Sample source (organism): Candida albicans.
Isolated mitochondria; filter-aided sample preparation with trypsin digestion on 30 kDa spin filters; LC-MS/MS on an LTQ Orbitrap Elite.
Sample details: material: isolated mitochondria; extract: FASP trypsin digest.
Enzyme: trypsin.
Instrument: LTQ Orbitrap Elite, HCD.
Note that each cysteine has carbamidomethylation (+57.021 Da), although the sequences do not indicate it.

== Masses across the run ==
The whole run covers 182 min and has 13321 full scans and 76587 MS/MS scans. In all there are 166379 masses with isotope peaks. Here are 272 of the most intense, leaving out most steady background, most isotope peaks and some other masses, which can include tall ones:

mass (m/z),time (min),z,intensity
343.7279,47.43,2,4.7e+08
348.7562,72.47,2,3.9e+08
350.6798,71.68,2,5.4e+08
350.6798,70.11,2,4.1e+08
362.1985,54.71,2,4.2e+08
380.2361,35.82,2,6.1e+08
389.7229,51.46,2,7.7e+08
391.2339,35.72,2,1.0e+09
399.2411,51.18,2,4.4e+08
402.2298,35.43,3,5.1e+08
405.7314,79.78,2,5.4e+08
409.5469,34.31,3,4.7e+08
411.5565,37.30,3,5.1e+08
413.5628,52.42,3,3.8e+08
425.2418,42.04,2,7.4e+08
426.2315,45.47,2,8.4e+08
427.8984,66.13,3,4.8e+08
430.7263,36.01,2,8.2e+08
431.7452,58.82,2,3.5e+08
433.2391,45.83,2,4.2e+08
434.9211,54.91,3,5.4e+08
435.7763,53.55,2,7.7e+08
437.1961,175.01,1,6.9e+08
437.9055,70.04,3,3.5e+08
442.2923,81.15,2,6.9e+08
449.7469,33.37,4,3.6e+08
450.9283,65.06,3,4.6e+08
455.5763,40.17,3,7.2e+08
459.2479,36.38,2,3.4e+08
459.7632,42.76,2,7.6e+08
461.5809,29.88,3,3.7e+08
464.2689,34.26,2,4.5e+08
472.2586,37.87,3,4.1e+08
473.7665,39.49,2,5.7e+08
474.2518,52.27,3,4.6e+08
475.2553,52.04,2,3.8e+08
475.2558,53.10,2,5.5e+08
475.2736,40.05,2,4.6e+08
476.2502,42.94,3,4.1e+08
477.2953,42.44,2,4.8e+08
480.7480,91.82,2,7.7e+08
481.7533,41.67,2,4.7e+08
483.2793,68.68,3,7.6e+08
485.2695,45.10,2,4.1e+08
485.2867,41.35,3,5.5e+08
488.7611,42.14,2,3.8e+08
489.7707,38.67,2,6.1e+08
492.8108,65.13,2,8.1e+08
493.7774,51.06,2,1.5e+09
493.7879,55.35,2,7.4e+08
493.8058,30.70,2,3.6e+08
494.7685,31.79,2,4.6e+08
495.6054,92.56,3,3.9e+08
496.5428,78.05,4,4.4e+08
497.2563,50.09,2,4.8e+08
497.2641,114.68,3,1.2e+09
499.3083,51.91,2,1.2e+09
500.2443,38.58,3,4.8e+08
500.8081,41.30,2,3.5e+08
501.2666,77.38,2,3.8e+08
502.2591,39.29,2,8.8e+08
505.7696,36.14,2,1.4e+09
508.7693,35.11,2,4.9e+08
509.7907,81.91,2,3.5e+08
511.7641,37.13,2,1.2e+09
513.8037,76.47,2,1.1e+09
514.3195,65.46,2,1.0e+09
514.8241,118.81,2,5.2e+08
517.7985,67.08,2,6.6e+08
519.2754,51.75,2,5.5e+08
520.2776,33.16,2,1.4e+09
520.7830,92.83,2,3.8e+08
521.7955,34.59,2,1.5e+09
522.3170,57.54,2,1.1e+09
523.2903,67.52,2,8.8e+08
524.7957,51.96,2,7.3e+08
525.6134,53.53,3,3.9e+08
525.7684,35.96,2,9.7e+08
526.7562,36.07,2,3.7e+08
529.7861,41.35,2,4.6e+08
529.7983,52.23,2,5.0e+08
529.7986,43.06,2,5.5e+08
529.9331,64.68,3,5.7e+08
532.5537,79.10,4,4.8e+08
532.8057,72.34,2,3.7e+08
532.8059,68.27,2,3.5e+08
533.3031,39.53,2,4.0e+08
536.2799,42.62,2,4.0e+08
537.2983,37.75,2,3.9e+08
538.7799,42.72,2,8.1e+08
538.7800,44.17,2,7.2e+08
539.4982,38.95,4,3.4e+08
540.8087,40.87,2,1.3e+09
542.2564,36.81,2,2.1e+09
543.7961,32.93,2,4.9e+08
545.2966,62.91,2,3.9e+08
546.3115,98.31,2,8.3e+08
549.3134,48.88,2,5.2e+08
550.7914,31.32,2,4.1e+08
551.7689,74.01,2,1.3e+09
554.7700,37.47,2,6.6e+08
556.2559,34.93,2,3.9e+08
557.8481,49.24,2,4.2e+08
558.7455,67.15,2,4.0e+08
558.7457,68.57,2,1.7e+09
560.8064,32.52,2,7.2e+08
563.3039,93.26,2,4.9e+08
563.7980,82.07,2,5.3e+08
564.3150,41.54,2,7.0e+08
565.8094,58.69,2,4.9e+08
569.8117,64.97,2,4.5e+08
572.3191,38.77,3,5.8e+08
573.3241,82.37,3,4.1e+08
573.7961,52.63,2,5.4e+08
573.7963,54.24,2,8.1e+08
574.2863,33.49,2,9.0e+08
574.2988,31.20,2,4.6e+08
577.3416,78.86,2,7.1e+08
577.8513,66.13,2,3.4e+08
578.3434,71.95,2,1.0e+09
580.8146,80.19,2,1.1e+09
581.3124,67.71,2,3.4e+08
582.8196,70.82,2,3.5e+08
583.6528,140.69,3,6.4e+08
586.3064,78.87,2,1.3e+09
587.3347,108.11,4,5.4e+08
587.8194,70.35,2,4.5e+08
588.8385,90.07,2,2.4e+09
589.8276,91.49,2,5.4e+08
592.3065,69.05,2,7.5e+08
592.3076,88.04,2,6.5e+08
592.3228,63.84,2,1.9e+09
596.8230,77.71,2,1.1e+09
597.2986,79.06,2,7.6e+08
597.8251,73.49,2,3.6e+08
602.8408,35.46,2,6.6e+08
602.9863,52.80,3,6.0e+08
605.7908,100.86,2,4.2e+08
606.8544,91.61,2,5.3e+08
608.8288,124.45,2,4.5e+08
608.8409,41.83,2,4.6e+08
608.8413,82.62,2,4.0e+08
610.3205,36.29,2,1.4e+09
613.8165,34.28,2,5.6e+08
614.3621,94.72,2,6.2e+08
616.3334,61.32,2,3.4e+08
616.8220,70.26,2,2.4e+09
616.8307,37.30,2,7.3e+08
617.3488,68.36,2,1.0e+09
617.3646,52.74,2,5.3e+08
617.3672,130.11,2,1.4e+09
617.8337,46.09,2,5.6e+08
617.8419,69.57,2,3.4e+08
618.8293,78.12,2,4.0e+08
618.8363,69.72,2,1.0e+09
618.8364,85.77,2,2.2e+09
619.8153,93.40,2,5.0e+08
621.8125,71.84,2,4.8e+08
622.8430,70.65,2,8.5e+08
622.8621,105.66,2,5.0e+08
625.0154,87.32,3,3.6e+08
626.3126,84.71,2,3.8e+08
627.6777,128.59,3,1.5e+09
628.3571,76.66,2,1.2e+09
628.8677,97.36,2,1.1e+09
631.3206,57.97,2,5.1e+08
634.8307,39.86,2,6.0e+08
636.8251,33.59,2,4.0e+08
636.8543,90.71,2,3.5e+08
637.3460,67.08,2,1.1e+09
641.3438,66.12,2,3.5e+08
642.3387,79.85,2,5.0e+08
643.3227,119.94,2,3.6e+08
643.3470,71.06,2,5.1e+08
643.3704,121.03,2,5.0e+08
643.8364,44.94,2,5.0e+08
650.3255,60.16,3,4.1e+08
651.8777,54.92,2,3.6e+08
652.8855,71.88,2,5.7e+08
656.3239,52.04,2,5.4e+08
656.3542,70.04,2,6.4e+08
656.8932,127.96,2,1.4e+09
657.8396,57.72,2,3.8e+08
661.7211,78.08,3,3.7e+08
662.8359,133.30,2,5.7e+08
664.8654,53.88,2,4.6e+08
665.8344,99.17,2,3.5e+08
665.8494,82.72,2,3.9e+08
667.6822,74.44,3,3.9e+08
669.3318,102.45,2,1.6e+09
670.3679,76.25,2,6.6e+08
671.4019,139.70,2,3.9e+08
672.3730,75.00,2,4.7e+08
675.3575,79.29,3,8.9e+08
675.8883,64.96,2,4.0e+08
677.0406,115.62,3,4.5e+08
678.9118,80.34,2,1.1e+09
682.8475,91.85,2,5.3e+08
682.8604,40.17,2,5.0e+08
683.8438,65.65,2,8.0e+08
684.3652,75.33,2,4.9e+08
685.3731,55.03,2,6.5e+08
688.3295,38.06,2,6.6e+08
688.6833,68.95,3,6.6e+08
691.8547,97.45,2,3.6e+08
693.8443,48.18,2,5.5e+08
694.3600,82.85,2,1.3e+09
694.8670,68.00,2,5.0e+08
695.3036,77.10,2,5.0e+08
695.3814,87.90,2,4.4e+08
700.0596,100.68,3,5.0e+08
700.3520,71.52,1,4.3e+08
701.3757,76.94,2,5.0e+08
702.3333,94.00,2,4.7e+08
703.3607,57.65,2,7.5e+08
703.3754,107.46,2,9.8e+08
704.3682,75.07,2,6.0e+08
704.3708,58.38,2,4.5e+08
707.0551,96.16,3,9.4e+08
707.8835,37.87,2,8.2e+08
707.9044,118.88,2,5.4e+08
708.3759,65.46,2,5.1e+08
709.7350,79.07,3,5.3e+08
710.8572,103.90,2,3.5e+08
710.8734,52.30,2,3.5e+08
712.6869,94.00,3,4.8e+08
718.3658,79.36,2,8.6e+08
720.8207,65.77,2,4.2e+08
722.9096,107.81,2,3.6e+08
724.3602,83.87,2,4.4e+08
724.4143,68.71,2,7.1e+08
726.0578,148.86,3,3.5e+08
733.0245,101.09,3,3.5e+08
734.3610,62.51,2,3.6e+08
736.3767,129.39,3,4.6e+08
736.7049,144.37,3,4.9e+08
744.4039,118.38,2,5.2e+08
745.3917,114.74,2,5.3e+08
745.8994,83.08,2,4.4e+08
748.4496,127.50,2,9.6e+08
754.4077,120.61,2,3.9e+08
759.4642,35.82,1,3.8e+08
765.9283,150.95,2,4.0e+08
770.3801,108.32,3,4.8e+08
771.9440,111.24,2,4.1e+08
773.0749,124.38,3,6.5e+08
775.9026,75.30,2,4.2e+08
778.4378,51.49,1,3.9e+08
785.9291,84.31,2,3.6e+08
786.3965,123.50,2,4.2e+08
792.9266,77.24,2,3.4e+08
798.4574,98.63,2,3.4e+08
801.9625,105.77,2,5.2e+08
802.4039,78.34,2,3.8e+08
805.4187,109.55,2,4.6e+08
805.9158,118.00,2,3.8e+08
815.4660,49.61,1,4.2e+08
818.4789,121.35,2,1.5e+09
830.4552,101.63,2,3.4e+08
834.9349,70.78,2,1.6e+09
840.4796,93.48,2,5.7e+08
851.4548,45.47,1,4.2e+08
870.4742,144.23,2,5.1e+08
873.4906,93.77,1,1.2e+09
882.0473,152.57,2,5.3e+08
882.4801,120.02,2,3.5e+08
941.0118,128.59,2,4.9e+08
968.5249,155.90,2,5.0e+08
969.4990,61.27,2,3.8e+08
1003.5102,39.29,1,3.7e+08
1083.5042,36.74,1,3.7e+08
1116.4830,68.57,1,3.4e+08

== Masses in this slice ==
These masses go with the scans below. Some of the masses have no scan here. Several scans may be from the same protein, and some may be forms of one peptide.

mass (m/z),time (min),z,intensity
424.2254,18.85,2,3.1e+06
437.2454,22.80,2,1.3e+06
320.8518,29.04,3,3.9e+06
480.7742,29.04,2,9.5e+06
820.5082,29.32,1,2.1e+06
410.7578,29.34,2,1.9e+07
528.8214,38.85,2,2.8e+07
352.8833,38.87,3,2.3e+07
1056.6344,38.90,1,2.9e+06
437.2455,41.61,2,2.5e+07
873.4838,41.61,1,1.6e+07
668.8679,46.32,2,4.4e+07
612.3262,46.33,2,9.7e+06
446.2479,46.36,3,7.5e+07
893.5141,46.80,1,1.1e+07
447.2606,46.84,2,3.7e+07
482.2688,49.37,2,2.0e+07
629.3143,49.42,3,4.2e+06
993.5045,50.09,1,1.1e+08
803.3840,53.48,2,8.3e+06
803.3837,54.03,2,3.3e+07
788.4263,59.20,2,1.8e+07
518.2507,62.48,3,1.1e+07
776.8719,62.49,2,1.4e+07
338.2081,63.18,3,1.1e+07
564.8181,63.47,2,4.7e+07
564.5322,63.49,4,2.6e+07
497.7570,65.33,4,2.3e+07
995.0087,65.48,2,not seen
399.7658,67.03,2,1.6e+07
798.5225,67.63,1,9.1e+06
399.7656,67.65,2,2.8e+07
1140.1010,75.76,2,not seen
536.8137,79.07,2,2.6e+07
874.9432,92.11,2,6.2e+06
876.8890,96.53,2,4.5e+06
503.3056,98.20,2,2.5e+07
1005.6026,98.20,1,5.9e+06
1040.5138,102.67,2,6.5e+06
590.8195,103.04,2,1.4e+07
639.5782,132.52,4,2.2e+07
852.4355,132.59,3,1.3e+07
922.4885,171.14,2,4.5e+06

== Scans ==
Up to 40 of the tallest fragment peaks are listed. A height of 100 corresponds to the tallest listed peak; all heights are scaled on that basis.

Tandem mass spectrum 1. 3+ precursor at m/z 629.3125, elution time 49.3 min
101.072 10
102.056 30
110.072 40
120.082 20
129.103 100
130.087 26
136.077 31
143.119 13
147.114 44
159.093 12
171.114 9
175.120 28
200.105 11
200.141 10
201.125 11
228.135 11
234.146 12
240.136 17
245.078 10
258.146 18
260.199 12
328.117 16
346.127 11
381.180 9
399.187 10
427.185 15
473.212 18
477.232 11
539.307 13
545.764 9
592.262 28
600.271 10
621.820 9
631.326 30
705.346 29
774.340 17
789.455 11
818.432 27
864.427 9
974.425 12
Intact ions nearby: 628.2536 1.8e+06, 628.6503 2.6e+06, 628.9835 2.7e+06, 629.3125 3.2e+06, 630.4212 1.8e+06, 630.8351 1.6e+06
Call: KIVEELEETDVDSHNK selected as M+1
Confidence: 0.50
Other possibilities: anything else (confidence 0.50)
Fragment assignments: 129.103 y1-H2O+; 147.114 y1+; 110.072 immonium H; 102.056 immonium E; 130.087 y1-NH3+; 600.271 y5+

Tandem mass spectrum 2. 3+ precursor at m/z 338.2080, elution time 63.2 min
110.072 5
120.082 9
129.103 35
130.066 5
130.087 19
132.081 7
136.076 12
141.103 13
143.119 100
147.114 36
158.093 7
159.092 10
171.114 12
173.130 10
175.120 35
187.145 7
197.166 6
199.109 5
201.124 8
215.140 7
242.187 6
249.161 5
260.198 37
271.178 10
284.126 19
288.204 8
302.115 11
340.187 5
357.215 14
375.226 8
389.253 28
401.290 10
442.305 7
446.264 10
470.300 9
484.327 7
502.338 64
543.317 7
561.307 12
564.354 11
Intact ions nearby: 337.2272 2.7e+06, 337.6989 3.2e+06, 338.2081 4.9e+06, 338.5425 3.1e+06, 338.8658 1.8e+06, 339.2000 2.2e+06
Call: KLDLPADLK
Confidence: 0.99
Fragment assignments: 260.198 y2+; 147.114 y1+; 129.103 y1-H2O+; 130.087 y1-NH3+; 284.126 internal-PAD; 357.215 b3+; 446.264 y4+; 470.300 b4+; 375.226 y3+; 543.317 y5+; 442.305 a4+; 242.187 b2+; 340.187 b3-NH3+

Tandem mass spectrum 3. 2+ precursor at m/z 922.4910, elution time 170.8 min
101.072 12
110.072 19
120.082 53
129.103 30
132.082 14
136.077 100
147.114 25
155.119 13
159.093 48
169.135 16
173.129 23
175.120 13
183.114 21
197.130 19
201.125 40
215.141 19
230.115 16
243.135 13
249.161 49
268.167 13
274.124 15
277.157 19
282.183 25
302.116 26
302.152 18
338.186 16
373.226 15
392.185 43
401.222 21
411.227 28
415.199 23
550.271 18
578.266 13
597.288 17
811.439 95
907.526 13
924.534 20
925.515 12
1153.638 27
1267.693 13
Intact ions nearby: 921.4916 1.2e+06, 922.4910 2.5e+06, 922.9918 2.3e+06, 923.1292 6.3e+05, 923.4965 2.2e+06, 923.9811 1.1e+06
Call: YLDWLTQIPFGVYTK
Confidence: 0.99
Fragment assignments: 136.077 immonium Y; 811.439 y7+; 120.082 immonium F; 249.161 a2+; 159.093 immonium W; 392.185 b3+; 129.103 y1-H2O+; 411.227 y3+; 1153.638 y10+; 302.116 internal-DW; 147.114 y1+; 415.199 internal-LDW; 401.222 internal-WLT; 924.534 y8+; 215.141 internal-LT; 197.130 internal-LT-H2O; 277.157 b2+; 550.271 a4+; 302.152 internal-PFG; 230.115 internal-TQ; 578.266 b4+; 101.072 immonium Q

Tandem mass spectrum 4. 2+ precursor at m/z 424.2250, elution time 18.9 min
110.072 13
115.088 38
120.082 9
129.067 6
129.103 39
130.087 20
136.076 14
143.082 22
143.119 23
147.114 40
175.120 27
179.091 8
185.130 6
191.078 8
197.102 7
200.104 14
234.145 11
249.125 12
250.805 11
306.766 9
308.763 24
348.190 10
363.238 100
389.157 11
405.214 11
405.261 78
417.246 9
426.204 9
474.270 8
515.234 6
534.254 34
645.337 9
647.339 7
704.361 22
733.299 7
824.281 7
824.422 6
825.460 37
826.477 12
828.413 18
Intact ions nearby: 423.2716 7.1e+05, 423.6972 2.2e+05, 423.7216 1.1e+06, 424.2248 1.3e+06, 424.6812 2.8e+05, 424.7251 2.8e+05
Call: AAGIGENSK selected as M+1
Confidence: 0.99
Fragment assignments: 147.114 y1+; 129.103 y1-H2O+; 115.088 a2+; 534.254 y5+; 704.361 y7+; 143.082 b2+; 130.087 y1-NH3+; 200.104 b3+; 234.145 y2+; 348.190 y3+; 647.339 y6+

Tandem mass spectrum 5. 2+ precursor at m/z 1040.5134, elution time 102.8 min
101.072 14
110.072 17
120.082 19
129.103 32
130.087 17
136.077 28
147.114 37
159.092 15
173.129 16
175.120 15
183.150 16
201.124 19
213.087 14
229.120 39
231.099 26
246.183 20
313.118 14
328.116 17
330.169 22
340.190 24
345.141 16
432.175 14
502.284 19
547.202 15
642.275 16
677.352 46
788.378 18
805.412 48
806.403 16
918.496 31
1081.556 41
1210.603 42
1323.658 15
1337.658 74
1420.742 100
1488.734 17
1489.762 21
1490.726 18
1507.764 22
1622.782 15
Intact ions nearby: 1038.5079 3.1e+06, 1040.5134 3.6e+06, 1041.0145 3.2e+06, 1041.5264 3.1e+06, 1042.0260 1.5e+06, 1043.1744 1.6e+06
Call: IDTENSPIEYIQSNTEVK
Confidence: 0.99
Fragment assignments: 1420.742 y12+; 805.412 y7+; 677.352 y6+; 1210.603 y10+; 1081.556 y9+; 229.120 b2+; 147.114 y1+; 129.103 y1-H2O+; 918.496 y8+; 136.077 immonium Y; 231.099 internal-TE; 340.190 internal-PIE; 1507.764 y13+; 330.169 b3+; 1489.762 y13-H2O+; 246.183 y2+; 201.124 a2+; 788.378 y7-NH3+; 130.087 y1-NH3+; 345.141 internal-TEN; 642.275 b6-H2O+; 101.072 immonium Q; 213.087 internal-TE-H2O; 432.175 internal-TENS

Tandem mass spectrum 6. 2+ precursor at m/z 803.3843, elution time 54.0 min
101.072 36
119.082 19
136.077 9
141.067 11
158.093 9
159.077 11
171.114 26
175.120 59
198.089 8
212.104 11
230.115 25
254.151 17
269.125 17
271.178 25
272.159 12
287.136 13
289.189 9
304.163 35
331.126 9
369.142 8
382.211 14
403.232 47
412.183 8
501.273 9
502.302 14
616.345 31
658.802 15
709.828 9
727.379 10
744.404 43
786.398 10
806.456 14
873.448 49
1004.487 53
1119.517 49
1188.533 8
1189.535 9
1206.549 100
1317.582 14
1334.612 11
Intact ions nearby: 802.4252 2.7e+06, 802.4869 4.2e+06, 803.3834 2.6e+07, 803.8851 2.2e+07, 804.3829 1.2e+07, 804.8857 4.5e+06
Call: LGTQSDMEQNVVER
Confidence: 0.99
Fragment assignments: 1206.549 y10+; 175.120 y1+; 1004.487 y8+; 1119.517 y9+; 873.448 y7+; 403.232 y3+; 744.404 y6+; 101.072 immonium Q; 304.163 y2+; 616.345 y5+; 171.114 b2+; 230.115 internal-TQ; 254.151 b3-H2O+; 658.802 y11-H2O++; 382.211 b4-H2O+; 1317.582 y11-NH3+; 502.302 y4+; 287.136 y2-NH3+; 272.159 b3+; 1334.612 y11+; 212.104 internal-TQ-H2O; 159.077 internal-GT; 141.067 internal-GT-H2O; 727.379 y6-NH3+; 158.093 y1-NH3+; 331.126 internal-QSD; 1189.535 y10-H2O+ M+1; 1188.533 y10-H2O+

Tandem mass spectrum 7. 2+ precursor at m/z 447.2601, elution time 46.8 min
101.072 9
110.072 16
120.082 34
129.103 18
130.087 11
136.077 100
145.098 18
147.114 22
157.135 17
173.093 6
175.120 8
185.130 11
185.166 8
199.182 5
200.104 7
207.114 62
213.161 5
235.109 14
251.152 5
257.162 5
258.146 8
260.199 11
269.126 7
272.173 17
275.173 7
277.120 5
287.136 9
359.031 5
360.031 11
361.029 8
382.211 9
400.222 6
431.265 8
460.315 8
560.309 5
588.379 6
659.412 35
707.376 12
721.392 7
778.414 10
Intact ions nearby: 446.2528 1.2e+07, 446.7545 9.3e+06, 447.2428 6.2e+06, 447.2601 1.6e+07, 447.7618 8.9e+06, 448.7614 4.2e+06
Call: AYAQSLIK
Confidence: 0.99
Fragment assignments: 136.077 immonium Y; 207.114 a2+; 659.412 y6+; 147.114 y1+; 129.103 y1-H2O+; 235.109 b2+; 130.087 y1-NH3+; 260.199 y2+; 101.072 immonium Q; 287.136 internal-AQS; 460.315 y4+; 269.126 internal-AQS-H2O; 200.104 internal-AQ; 400.222 internal-AQSL; 588.379 y5+

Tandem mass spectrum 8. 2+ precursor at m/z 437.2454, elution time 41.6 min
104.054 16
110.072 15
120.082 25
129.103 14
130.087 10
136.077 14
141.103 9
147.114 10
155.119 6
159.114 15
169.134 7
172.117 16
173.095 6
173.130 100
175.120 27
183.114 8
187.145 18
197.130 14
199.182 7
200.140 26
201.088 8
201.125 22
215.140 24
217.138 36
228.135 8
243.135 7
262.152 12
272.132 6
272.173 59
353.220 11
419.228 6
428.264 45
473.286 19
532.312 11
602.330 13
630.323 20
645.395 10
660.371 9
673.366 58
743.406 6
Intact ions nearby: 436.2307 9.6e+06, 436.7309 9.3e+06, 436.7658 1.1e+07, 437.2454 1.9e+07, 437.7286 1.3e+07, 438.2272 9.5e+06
Call: SIAEALNR
Confidence: 0.99
Fragment assignments: 173.130 a2+; 673.366 y6+; 175.120 y1+; 201.125 b2+; 473.286 y4+; 602.330 y5+; 183.114 b2-H2O+

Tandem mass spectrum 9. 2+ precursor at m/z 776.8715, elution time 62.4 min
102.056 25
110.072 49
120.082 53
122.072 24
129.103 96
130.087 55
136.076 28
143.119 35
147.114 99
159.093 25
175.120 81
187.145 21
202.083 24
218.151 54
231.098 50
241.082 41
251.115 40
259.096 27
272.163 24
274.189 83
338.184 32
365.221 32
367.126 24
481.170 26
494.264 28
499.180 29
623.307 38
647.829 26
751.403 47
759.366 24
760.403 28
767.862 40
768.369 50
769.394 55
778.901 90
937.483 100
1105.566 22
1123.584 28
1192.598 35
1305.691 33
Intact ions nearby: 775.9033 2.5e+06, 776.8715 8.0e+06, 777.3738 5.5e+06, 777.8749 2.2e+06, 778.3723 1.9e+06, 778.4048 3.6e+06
Call: EEGNSVWKEEFAK
Confidence: 0.99
Fragment assignments: 937.483 y7+; 147.114 y1+; 129.103 y1-H2O+; 130.087 y1-NH3+; 218.151 y2+; 120.082 immonium F; 768.369 parent-H2O++ M+1; 231.098 a2+; 751.403 y6+; 241.082 b2-H2O+; 767.862 parent-H2O++; 623.307 y5+; 365.221 y3+; 499.180 b5-H2O+; 1123.584 y9+; 494.264 y4+; 259.096 b2+; 647.829 y11++; 102.056 a1+; 159.093 immonium W; 202.083 internal-NS; 1105.566 y9-H2O+

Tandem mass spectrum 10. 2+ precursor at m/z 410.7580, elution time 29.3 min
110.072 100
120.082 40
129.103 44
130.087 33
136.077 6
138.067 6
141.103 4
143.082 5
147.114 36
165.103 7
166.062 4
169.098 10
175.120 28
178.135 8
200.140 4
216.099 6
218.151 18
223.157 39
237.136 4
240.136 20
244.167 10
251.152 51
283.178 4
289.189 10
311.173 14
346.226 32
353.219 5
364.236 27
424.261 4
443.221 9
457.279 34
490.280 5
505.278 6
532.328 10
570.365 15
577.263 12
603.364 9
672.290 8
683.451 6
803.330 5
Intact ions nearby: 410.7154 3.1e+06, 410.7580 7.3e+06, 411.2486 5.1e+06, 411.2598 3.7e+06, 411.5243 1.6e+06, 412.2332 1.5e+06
Call: HLIPAAAK
Confidence: 0.99
Fragment assignments: 110.072 immonium H; 251.152 b2+; 129.103 y1-H2O+; 223.157 a2+; 147.114 y1+; 457.279 y5+; 130.087 y1-NH3+; 346.226 b3-H2O+; 364.236 b3+; 240.136 internal-PAA; 218.151 y2+; 570.365 y6+; 311.173 internal-PAAA; 532.328 b5+; 169.098 internal-PA; 289.189 y3+; 603.364 b6+; 683.451 y7+; 353.219 internal-IPAA; 143.082 internal-AA; 141.103 internal-PA-CO; 200.140 y2-H2O+

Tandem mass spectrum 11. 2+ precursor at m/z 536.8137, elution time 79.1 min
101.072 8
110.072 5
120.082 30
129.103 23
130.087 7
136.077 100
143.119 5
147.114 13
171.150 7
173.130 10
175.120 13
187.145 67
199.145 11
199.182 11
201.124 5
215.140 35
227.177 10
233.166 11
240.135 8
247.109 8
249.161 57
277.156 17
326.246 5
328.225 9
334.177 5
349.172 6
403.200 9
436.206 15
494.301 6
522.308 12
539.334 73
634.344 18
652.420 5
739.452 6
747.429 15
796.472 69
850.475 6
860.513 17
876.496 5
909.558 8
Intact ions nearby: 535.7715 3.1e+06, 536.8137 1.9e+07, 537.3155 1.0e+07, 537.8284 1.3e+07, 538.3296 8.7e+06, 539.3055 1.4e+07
Call: YLGSIPGPLR
Confidence: 0.99
Fragment assignments: 136.077 immonium Y; 539.334 y5+; 796.472 y8+; 249.161 a2+; 277.156 b2+; 175.120 y1+; 522.308 y5-NH3+; 173.130 internal-SI-CO; 403.200 b4-H2O+; 909.558 y9+; 739.452 y7+; 652.420 y6+; 334.177 b3+; 201.124 internal-SI

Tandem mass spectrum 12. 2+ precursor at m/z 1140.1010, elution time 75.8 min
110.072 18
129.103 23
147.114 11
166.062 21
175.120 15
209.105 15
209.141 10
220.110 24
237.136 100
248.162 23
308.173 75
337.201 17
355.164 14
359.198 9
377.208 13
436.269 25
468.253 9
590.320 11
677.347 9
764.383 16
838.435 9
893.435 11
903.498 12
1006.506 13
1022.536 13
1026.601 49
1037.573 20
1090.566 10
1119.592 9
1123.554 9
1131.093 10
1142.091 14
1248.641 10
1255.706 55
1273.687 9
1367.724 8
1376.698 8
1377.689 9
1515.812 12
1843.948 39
Call: VHAKPEQIQEILESSNVETK
Confidence: 0.99
Fragment assignments: 237.136 b2+; 308.173 b3+; 1255.706 b11-H2O+; 1843.948 y16+; 436.269 b4+; 129.103 y1-H2O+; 248.162 y2+; 110.072 immonium H; 337.201 internal-HAK; 764.383 y7+; 209.105 internal-HA; 355.164 internal-PEQ; 1006.506 y9+; 377.208 y3+; 903.498 b8+; 1515.812 b13+; 893.435 y8+; 590.320 y5+; 147.114 y1+; 1248.641 y11+; 1131.093 parent-H2O++; 1090.566 y19++; 209.141 a2+; 359.198 y3-H2O+; 1273.687 b11+; 677.347 y6+; 1119.592 y10+; 1376.698 y12+

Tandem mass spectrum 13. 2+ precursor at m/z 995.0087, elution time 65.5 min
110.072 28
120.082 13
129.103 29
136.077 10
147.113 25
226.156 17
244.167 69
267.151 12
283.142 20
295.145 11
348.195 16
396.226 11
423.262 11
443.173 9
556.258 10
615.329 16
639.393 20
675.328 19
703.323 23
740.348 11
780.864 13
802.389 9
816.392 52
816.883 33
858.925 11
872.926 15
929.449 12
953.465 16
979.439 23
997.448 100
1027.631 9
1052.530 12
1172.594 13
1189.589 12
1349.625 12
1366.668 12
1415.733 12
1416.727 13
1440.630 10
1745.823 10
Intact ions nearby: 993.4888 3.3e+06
Call: FFEAAHIHVHCPGGAIPK selected as M+1
Confidence: 0.99
Fragment assignments: 244.167 y2+; 129.103 y1-H2O+; 110.072 immonium H; 147.113 y1+; 703.323 b6+; 283.142 internal-PGGA; 639.393 y7+; 675.328 a6+; 226.156 y2-H2O+; 953.465 b8+; 872.926 b16++; 120.082 immonium F; 1172.594 y11+; 780.864 b14++; 267.151 a2+; 1052.530 b9+; 1189.589 b10+; 1349.625 b11+; 295.145 b2+; 396.226 internal-PGGAI

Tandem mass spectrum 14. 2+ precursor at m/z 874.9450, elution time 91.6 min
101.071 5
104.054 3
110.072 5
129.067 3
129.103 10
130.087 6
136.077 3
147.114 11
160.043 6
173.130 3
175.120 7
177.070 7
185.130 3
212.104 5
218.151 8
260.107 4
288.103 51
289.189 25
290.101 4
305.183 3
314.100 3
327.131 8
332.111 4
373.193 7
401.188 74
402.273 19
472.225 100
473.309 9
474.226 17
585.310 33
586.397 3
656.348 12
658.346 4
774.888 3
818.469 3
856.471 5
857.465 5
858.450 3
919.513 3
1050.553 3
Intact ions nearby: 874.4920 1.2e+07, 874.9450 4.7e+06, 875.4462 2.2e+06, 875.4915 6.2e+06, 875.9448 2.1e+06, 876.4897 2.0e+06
Call: SLPNDTAMTGEITLTGK
Confidence: 0.90
Fragment assignments: 147.114 y1+; 129.103 y1-H2O+; 130.087 y1-NH3+; 818.469 y8+; 774.888 y15++; 173.130 a2+; 919.513 y9+; 1050.553 y10+; 104.054 immonium M; 305.183 y3+

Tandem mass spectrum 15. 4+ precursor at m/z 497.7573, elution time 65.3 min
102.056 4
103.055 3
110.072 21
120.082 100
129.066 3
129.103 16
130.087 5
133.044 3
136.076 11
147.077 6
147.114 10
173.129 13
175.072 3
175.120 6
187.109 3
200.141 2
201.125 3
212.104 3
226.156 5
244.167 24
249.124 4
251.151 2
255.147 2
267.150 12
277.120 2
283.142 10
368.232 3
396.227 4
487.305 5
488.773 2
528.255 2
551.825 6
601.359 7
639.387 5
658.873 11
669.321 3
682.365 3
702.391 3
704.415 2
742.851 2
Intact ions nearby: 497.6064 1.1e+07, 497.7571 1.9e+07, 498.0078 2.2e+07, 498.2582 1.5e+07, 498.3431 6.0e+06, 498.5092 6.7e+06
Call: FFEAAHIHVHCPGGAIPK
Confidence: 0.60
Other possibilities: anything else (confidence 0.40)
Fragment assignments: 120.082 immonium F; 244.167 y2+; 110.072 immonium H; 129.103 y1-H2O+; 267.150 a2+; 147.114 y1+; 283.142 internal-PGGA; 226.156 y2-H2O+; 130.087 y1-NH3+; 639.387 y7+; 249.124 internal-FE-CO; 102.056 immonium E; 396.227 internal-PGGAI; 129.066 internal-GA; 212.104 internal-PGG; 133.044 immonium C(cam); 277.120 internal-FE; 251.151 internal-HI

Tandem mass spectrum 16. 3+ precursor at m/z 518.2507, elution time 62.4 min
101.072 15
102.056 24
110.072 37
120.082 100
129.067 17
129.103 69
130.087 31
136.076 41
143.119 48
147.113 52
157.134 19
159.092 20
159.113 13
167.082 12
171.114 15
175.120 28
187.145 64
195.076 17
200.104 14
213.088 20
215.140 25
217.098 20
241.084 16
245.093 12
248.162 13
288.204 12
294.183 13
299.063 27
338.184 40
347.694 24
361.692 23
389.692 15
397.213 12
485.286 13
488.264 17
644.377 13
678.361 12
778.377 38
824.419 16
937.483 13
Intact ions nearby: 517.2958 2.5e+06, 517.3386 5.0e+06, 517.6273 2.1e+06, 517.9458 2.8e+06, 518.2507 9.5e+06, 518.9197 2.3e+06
Call: EEGNSVWKEEFAK
Confidence: 0.60
Other possibilities: anything else (confidence 0.40)
Fragment assignments: 120.082 immonium F; 129.103 y1-H2O+; 147.113 y1+; 130.087 y1-NH3+; 102.056 a1+; 159.092 immonium W; 241.084 b2-H2O+; 937.483 y7+

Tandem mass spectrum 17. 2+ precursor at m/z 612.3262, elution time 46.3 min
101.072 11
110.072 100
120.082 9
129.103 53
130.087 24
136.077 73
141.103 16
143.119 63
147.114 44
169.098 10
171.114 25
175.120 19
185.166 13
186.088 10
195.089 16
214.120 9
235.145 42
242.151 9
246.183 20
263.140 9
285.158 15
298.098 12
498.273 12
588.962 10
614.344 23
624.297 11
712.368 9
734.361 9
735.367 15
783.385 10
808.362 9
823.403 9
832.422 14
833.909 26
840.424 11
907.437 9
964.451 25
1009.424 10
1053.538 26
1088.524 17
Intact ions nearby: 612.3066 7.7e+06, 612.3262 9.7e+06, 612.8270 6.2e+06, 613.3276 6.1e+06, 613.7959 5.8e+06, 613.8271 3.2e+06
Call: AVGGVQDVHDVK
Confidence: 0.99
Fragment assignments: 110.072 immonium H; 143.119 a2+; 129.103 y1-H2O+; 147.114 y1+; 1053.538 y10+; 171.114 b2+; 130.087 y1-NH3+; 246.183 y2+; 285.158 b4+; 498.273 y4+; 101.072 immonium Q; 840.424 y7+; 823.403 y7-NH3+; 214.120 internal-VGG; 712.368 y6+

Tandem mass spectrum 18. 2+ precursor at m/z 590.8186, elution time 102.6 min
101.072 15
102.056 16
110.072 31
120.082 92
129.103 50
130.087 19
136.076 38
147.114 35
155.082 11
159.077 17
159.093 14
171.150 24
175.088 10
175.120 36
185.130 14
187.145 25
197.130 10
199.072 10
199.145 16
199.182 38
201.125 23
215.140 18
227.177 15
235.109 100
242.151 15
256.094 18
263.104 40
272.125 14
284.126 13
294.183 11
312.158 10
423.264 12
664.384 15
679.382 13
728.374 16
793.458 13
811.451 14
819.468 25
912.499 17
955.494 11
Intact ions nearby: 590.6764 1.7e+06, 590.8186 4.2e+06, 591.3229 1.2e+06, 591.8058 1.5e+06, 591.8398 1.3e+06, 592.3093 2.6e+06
Call: DFVGPEIYIK
Confidence: 0.90
Fragment assignments: 235.109 a2+; 120.082 immonium F; 129.103 y1-H2O+; 263.104 b2+; 136.076 immonium Y; 147.114 y1+; 819.468 y7+; 130.087 y1-NH3+; 102.056 immonium E; 284.126 internal-GPE; 423.264 y3+

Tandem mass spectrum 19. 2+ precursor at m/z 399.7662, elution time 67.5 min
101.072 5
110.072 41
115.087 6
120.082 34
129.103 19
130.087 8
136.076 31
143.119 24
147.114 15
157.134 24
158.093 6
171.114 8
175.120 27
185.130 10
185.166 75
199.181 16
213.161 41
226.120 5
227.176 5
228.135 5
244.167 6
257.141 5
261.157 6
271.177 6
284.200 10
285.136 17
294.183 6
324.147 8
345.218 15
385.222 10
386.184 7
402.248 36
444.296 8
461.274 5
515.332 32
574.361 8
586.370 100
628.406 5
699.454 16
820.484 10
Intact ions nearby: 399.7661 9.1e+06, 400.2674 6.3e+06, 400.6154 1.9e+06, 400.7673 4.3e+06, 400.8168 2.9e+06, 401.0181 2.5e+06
Call: VLAIGGLR
Confidence: 0.99
Fragment assignments: 586.370 y6+; 185.166 a2+; 213.161 b2+; 402.248 y4+; 515.332 y5+; 175.120 y1+; 143.119 internal-IG-CO; 157.134 internal-LA-CO; 699.454 y7+; 385.222 y4-NH3+; 284.200 b3+; 185.130 internal-LA; 171.114 internal-IG; 158.093 y1-NH3+; 271.177 y2-NH3+; 228.135 internal-IGG

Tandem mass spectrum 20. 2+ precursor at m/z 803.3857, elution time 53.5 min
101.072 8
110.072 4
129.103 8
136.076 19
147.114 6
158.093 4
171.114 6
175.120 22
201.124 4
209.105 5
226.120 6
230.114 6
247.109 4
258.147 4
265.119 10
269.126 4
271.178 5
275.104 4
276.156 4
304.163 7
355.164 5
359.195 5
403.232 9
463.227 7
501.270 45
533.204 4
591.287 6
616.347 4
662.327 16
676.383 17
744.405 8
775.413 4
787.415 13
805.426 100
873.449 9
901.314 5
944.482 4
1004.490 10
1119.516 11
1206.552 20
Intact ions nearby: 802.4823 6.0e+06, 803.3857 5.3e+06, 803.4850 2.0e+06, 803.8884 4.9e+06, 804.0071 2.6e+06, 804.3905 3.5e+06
The same precursor as scan 6. Shared peaks include that scan's y2+, y3+, y5+, y6+, y7+, y8+, y9+ and y10+.
Call: LGTQSDMEQNVVER
Confidence: 0.99
Fragment assignments: 175.120 y1+; 1206.552 y10+; 1119.516 y9+; 1004.490 y8+; 403.232 y3+; 873.449 y7+; 744.405 y6+; 101.072 immonium Q; 304.163 y2+; 171.114 b2+; 616.347 y5+; 158.093 y1-NH3+

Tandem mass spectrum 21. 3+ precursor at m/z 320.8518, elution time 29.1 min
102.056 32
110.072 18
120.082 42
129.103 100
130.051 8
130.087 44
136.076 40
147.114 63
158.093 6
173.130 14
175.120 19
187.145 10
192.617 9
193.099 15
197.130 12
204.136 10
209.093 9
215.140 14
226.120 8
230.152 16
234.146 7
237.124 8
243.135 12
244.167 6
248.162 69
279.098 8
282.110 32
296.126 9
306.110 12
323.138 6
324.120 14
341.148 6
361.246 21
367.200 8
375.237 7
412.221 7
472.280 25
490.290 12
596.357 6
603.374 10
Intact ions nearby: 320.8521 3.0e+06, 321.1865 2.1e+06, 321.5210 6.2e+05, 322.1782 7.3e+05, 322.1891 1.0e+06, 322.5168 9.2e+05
Call: NDKIEITK
Confidence: 0.99
Fragment assignments: 129.103 y1-H2O+; 248.162 y2+; 147.114 y1+; 130.087 y1-NH3+; 102.056 immonium E; 472.280 y4-H2O+; 361.246 y3+; 230.152 y2-H2O+; 490.290 y4+; 603.374 y5+; 341.148 b3-NH3+

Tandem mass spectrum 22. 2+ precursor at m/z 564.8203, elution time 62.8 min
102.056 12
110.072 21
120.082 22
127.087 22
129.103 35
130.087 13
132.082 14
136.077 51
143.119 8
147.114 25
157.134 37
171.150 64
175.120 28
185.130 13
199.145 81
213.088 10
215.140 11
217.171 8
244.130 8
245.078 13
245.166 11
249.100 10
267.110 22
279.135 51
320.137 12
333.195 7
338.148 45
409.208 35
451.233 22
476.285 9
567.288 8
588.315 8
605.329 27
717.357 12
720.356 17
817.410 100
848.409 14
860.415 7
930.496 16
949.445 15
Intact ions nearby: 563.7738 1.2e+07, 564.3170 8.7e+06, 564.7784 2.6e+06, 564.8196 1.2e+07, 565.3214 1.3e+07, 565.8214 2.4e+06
Call: VVIPDETISR
Confidence: 0.99
Fragment assignments: 817.410 y7+; 199.145 b2+; 171.150 a2+; 409.208 y7++; 175.120 y1+; 605.329 y5+; 720.356 y6+; 930.496 y8+; 102.056 immonium E; 476.285 y4+

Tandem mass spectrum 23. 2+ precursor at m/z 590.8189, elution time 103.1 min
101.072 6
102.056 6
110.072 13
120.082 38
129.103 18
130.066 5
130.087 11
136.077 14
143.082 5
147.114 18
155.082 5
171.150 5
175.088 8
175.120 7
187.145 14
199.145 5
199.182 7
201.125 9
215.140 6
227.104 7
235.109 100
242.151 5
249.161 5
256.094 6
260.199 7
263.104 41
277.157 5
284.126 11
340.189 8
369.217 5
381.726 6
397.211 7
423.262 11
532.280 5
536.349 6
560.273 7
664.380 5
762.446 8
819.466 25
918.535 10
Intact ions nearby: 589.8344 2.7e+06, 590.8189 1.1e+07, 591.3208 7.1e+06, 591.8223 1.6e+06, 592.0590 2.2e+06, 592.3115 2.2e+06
Same precursor as scan 18. Shared peaks include that scan's b2+, y1+, y3+ and y7+.
Call: DFVGPEIYIK
Confidence: 0.99
Fragment assignments: 235.109 a2+; 263.104 b2+; 120.082 immonium F; 819.466 y7+; 129.103 y1-H2O+; 147.114 y1+; 136.077 immonium Y; 423.262 y3+; 284.126 internal-GPE; 130.087 y1-NH3+; 918.535 y8+; 340.189 internal-PEI; 762.446 y6+; 397.211 internal-GPEI; 260.199 y2+; 227.104 internal-PE; 381.726 y6++; 536.349 y4+; 102.056 immonium E; 249.161 internal-IY-CO; 155.082 internal-GP; 277.157 internal-IY

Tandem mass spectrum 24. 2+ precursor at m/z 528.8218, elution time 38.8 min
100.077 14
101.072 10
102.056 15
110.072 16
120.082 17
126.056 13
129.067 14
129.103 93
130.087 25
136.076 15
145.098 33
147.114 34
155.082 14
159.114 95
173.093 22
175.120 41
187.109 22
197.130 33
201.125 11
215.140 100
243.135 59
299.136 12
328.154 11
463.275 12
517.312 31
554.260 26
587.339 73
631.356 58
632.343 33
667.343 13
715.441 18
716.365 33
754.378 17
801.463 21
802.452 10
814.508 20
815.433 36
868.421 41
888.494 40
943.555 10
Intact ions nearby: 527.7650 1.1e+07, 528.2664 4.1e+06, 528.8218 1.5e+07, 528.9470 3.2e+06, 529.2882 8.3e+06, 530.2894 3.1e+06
Call: IEVKPETLK
Confidence: 0.99
Fragment assignments: 215.140 a2+; 129.103 y1-H2O+; 587.339 y5+; 243.135 b2+; 147.114 y1+; 130.087 y1-NH3+; 814.508 y7+; 715.441 y6+; 102.056 immonium E; 463.275 y8-H2O++; 328.154 internal-PET; 943.555 y8+

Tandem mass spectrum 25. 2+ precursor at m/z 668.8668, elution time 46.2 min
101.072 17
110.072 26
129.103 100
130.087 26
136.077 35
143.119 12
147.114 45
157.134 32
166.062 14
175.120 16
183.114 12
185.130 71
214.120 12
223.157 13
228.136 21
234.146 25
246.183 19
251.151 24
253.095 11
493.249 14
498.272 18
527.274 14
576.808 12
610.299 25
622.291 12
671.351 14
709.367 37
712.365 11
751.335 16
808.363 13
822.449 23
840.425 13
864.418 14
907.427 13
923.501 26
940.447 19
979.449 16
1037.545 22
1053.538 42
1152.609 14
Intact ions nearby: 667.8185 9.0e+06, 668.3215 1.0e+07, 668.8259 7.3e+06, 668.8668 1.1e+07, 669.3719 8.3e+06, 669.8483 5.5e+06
Against scan 17, the neutral mass is about 113.08 Da heavier. The two peak together, so the shorter may have broken off the longer in the ion source. Recurring here: scan 17's y1+, y2+, y4+, y6+, y7+ and y10+.
Call: IAVGGVQDVHDVK
Confidence: 0.99
Fragment assignments: 129.103 y1-H2O+; 185.130 b2+; 147.114 y1+; 1053.538 y10+; 157.134 a2+; 110.072 immonium H; 130.087 y1-NH3+; 246.183 y2+; 498.272 y4+; 101.072 immonium Q; 1152.609 y11+; 527.274 y10++; 840.425 y7+; 214.120 internal-VGG; 576.808 y11++; 712.365 y6+
Further peaks fit a co-eluting peptide: LNQDLEEMQSK (2+, m/z 667.82): 228.136 b2+; 234.146 y2+; 493.249 y4+; 622.291 y5+; 751.335 y6+; 864.418 y7+; 979.449 y8+

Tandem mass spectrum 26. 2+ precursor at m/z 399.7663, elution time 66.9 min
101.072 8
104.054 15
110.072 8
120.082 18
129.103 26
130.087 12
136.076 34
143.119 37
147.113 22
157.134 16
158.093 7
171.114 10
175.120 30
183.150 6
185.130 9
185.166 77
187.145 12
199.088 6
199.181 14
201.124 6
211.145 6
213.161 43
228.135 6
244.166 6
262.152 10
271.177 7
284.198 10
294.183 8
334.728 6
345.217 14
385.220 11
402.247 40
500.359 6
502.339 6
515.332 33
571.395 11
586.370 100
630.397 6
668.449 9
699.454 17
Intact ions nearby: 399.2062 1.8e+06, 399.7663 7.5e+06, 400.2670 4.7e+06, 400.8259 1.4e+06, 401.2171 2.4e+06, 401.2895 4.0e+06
Same precursor as scan 19. Recurring here: that scan's b2+, b3+, y1+, y4+, y5+, y6+ and y7+.
Call: VLAIGGLR
Confidence: 0.99
Fragment assignments: 586.370 y6+; 185.166 a2+; 213.161 b2+; 402.247 y4+; 143.119 internal-IG-CO; 515.332 y5+; 175.120 y1+; 699.454 y7+; 157.134 internal-LA-CO; 385.220 y4-NH3+; 284.198 b3+; 171.114 internal-IG; 185.130 internal-LA; 271.177 y2-NH3+; 158.093 y1-NH3+; 228.135 internal-IGG

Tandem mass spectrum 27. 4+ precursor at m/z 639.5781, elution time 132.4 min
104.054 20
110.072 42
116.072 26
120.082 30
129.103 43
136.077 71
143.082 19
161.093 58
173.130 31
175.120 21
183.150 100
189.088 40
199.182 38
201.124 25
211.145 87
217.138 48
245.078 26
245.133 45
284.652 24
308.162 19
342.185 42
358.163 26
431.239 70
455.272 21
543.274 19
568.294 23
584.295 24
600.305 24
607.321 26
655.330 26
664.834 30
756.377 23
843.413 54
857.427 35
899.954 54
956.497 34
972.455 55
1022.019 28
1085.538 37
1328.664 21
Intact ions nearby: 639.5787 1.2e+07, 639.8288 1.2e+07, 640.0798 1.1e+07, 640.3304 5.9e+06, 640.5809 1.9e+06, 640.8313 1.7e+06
Call: TSNPLMLIDEIDKLDTTSHGGAAR
Confidence: 0.99
Fragment assignments: 183.150 internal-PL-CO; 211.145 internal-PL; 431.239 y5+; 161.093 a2+; 972.455 y10+; 843.413 y16++; 899.954 y17++; 217.138 internal-LM-CO; 245.133 internal-LM; 110.072 immonium H; 342.185 internal-PLM; 189.088 b2+; 1085.538 y11+; 857.427 y9+; 956.497 y18++; 664.834 y13++; 1022.019 y19++; 245.078 internal-DE; 358.163 internal-IDE; 655.330 y7+; 607.321 y12++; 284.652 y6++; 600.305 y17+++; 568.294 y6+; 756.377 y8+; 455.272 internal-PLML; 175.120 y1+; 1328.664 y13+; 104.054 immonium M; 543.274 y11++; 143.082 internal-AA

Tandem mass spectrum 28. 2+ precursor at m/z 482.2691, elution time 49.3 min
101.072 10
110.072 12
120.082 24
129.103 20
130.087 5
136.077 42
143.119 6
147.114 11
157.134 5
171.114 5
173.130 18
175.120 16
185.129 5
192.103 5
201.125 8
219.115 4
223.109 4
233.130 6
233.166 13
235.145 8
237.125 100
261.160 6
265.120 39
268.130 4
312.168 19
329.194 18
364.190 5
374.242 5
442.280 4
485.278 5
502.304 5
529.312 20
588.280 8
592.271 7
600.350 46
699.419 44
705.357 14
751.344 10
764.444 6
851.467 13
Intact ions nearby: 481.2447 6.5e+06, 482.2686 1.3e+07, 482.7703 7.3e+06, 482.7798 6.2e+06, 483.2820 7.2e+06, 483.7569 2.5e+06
Call: TYVASIPGR
Confidence: 0.99
Fragment assignments: 237.125 a2+; 600.350 y6+; 699.419 y7+; 136.077 immonium Y; 265.120 b2+; 529.312 y5+; 312.168 y3-NH3+; 329.194 y3+; 175.120 y1+; 143.119 internal-VA-CO; 171.114 internal-VA; 364.190 b3+; 442.280 y4+
Further peaks fit a co-eluting peptide: ISYVQNLK (2+, m/z 482.78): 147.114 y1+; 201.125 b2+; 374.242 y3+; 502.304 y4+; 705.357 b6+; 851.467 y7+

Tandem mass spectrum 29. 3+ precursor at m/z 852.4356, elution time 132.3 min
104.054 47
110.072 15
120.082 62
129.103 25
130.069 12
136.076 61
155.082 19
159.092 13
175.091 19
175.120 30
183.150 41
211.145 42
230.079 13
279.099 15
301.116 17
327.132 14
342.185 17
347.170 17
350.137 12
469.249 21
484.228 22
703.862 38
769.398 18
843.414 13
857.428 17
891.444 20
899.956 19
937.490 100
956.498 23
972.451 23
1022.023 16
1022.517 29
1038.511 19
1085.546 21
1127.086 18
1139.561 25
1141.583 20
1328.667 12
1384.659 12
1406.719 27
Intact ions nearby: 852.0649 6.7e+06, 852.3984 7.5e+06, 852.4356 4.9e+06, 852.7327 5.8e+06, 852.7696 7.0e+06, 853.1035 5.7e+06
Same neutral mass as scan 27, in a different charge state and at about the same time. Shared peaks include that scan's y9+, y10+, y11+, y13+, y16++, y17++, y18++ and y19++.
Call: TSNPLMLIDEIDKLDTTSHGGAAR
Confidence: 0.90
Fragment assignments: 104.054 immonium M; 175.120 y1+; 1022.517 y19++ M+1; 972.451 y10+; 956.498 y18++; 1085.546 y11+; 899.956 y17++; 1127.086 y21++; 342.185 internal-PLM; 857.428 y9+; 1022.023 y19++; 110.072 immonium H; 843.414 y16++; 1328.667 y13+
Further peaks fit a co-eluting peptide: MADNLADYLYDQGFPATAIHGDR (3+, m/z 852.06): 347.170 y3+; 484.228 y4+; 769.398 y7+; 937.490 y9+; 1141.583 y11+

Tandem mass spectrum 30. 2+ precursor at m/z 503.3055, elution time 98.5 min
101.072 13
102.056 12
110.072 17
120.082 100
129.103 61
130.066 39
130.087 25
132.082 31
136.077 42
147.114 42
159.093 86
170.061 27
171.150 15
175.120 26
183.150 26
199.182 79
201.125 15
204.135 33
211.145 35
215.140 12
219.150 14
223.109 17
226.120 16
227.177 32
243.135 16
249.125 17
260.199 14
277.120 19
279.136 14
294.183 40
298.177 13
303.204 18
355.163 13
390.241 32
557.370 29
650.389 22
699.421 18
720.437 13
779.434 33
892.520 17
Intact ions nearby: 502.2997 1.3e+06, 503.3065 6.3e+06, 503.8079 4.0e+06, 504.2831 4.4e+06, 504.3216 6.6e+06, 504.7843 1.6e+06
Call: ILEFISVGK
Confidence: 0.99
Fragment assignments: 120.082 immonium F; 199.182 a2+; 129.103 y1-H2O+; 147.114 y1+; 779.434 y7+; 204.135 y2+; 227.177 b2+; 390.241 y4+; 130.087 y1-NH3+; 650.389 y6+; 303.204 y3+; 892.520 y8+; 102.056 immonium E

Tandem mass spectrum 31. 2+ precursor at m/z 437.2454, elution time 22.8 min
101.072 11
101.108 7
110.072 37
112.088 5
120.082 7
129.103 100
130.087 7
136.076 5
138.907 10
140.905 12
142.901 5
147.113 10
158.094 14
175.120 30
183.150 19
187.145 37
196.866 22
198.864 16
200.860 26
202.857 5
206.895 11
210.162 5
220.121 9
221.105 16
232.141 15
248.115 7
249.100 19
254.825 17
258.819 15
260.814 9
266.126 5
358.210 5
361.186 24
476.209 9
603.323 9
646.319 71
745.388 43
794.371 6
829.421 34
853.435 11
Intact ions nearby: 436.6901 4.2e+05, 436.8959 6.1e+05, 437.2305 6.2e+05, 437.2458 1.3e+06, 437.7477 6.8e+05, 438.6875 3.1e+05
Call: KVGLDEGR
Confidence: 0.99
Fragment assignments: 646.319 y6+; 745.388 y7+; 175.120 y1+; 361.186 y3+; 232.141 y2+; 158.094 y1-NH3+; 476.209 y4+; 101.108 a1+; 210.162 b2-H2O+; 112.088 immonium R-NH3

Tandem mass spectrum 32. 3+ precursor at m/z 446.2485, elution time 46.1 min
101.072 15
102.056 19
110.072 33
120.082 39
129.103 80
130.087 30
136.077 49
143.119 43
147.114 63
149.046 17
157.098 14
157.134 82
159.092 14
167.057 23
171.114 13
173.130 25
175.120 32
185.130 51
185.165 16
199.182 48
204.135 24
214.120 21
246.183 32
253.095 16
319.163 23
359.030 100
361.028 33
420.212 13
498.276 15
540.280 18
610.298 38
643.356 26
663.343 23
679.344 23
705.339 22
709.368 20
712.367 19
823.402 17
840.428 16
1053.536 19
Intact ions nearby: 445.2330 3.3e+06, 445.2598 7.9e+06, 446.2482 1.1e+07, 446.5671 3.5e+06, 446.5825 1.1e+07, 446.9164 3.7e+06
Same neutral mass as scan 25, in a different charge state and at about the same time. Shared peaks include scan 25's b2+, y1+, y2+, y4+, y6+, y7+ and y10+.
Call: IAVGGVQDVHDVK
Confidence: 0.99
Fragment assignments: 157.134 a2+; 129.103 y1-H2O+; 147.114 y1+; 185.130 b2+; 110.072 immonium H; 246.183 y2+; 130.087 y1-NH3+; 214.120 internal-VGG; 1053.536 y10+; 712.367 y6+; 823.402 y7-NH3+; 840.428 y7+; 101.072 immonium Q; 498.276 y4+

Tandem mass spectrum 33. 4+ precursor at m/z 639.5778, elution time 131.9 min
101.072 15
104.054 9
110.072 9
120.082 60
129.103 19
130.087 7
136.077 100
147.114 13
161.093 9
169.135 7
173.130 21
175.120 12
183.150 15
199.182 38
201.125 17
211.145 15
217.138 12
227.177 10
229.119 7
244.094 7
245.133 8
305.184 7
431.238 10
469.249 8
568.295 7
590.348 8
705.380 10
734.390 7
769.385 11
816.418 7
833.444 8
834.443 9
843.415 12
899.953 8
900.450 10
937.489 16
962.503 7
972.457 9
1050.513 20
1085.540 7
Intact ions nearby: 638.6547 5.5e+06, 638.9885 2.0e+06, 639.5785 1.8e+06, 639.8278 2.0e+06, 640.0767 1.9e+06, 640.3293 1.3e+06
Same precursor as scan 27. Shared peaks include that scan's y1+, y5+, y6+, y10+, y11+, y16++ and y17++.
Call: TSNPLMLIDEIDKLDTTSHGGAAR
Confidence: 0.90
Fragment assignments: 175.120 y1+; 843.415 y16++; 431.238 y5+; 900.450 b16++; 110.072 immonium H; 161.093 a2+; 972.457 y10+; 104.054 immonium M; 899.953 y17++; 568.295 y6+; 1085.540 y11+

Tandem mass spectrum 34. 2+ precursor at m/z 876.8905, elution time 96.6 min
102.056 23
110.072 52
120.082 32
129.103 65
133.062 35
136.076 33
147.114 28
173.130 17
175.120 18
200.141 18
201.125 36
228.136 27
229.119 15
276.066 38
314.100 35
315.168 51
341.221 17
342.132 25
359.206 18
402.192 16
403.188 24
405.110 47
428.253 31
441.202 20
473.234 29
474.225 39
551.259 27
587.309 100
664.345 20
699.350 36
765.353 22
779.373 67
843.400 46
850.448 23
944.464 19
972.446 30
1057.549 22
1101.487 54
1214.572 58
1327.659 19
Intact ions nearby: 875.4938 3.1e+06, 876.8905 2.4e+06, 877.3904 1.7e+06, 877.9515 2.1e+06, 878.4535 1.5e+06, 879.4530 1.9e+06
Call: DCEYQLDEIPDEVK
Confidence: 0.90
Fragment assignments: 587.309 y5+; 129.103 y1-H2O+; 405.110 b3+; 276.066 b2+; 136.076 immonium Y; 147.114 y1+; 342.132 internal-PDE; 102.056 immonium E; 1057.549 y9+; 441.202 internal-PDEV; 944.464 y8+

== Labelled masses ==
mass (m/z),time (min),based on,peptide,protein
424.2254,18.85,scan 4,AAGIGENSK selected as M+1,PIM1
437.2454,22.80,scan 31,KVGLDEGR,PIM1
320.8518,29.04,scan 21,NDKIEITK,PIM1
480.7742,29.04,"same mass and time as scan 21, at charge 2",NDKIEITK,PIM1
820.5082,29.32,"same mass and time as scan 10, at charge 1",HLIPAAAK,PIM1
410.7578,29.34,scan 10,HLIPAAAK,PIM1
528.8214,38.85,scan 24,IEVKPETLK,PIM1
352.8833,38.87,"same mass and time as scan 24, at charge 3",IEVKPETLK,PIM1
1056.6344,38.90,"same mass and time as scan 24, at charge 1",IEVKPETLK,PIM1
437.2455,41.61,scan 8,SIAEALNR,PIM1
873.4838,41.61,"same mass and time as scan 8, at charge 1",SIAEALNR,PIM1
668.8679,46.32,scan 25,IAVGGVQDVHDVK,PIM1
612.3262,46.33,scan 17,AVGGVQDVHDVK,PIM1
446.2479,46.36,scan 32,IAVGGVQDVHDVK,PIM1
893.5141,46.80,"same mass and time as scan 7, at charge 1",AYAQSLIK,PIM1
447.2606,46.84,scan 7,AYAQSLIK,PIM1
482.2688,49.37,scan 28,TYVASIPGR,PIM1
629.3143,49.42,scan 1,KIVEELEETDVDSHNK selected as M+1 (uncertain),"PIM1, if the peptide is right"
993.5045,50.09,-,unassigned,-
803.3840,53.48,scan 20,LGTQSDMEQNVVER,PIM1
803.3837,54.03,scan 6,LGTQSDMEQNVVER,PIM1
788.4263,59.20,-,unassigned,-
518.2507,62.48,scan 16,EEGNSVWKEEFAK (uncertain),"PIM1, if the peptide is right"
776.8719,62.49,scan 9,EEGNSVWKEEFAK,PIM1
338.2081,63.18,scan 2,KLDLPADLK,PIM1
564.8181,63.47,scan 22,VVIPDETISR,PIM1
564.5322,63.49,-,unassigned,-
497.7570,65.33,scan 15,FFEAAHIHVHCPGGAIPK (uncertain),"PIM1, if the peptide is right"
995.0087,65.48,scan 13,FFEAAHIHVHCPGGAIPK selected as M+1,PIM1
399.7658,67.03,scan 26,VLAIGGLR,PIM1
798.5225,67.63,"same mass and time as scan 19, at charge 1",VLAIGGLR,PIM1
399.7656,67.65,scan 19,VLAIGGLR,PIM1
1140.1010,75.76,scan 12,VHAKPEQIQEILESSNVETK,PIM1
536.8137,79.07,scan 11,YLGSIPGPLR,PIM1
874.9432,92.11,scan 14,SLPNDTAMTGEITLTGK,PIM1
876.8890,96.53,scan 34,DCEYQLDEIPDEVK,PIM1
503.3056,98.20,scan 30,ILEFISVGK,PIM1
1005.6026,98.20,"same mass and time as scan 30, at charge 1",ILEFISVGK,PIM1
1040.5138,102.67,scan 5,IDTENSPIEYIQSNTEVK,PIM1
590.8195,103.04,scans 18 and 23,DFVGPEIYIK,PIM1
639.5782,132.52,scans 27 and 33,TSNPLMLIDEIDKLDTTSHGGAAR,PIM1
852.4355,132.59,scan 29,TSNPLMLIDEIDKLDTTSHGGAAR,PIM1
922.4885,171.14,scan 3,YLDWLTQIPFGVYTK,PIM1

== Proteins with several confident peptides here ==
- Scans 2, 3, 4, 5, 6, 7, 8, 9, 10, 11, 12, 13, 14, 17, 18, 19, 20, 21, 22, 23, 24, 25, 26, 27, 28, 29, 30, 31, 32, 33 and 34: 25 peptides of Lon protease homolog, mitochondrial (PIM1, Q5A6N1). These scans cover residues 369-388, 420-427, 436-444, 472-500, 526-534, 560-567, 572-584, 589-597, 607-630, 666-675, 689-696, 698-723, 788-805, 828-855, 934-951, 972-996, 1015-1028 and 1053-1065 of its 1078 residues. Scans 1, 15 and 16 may belong here too.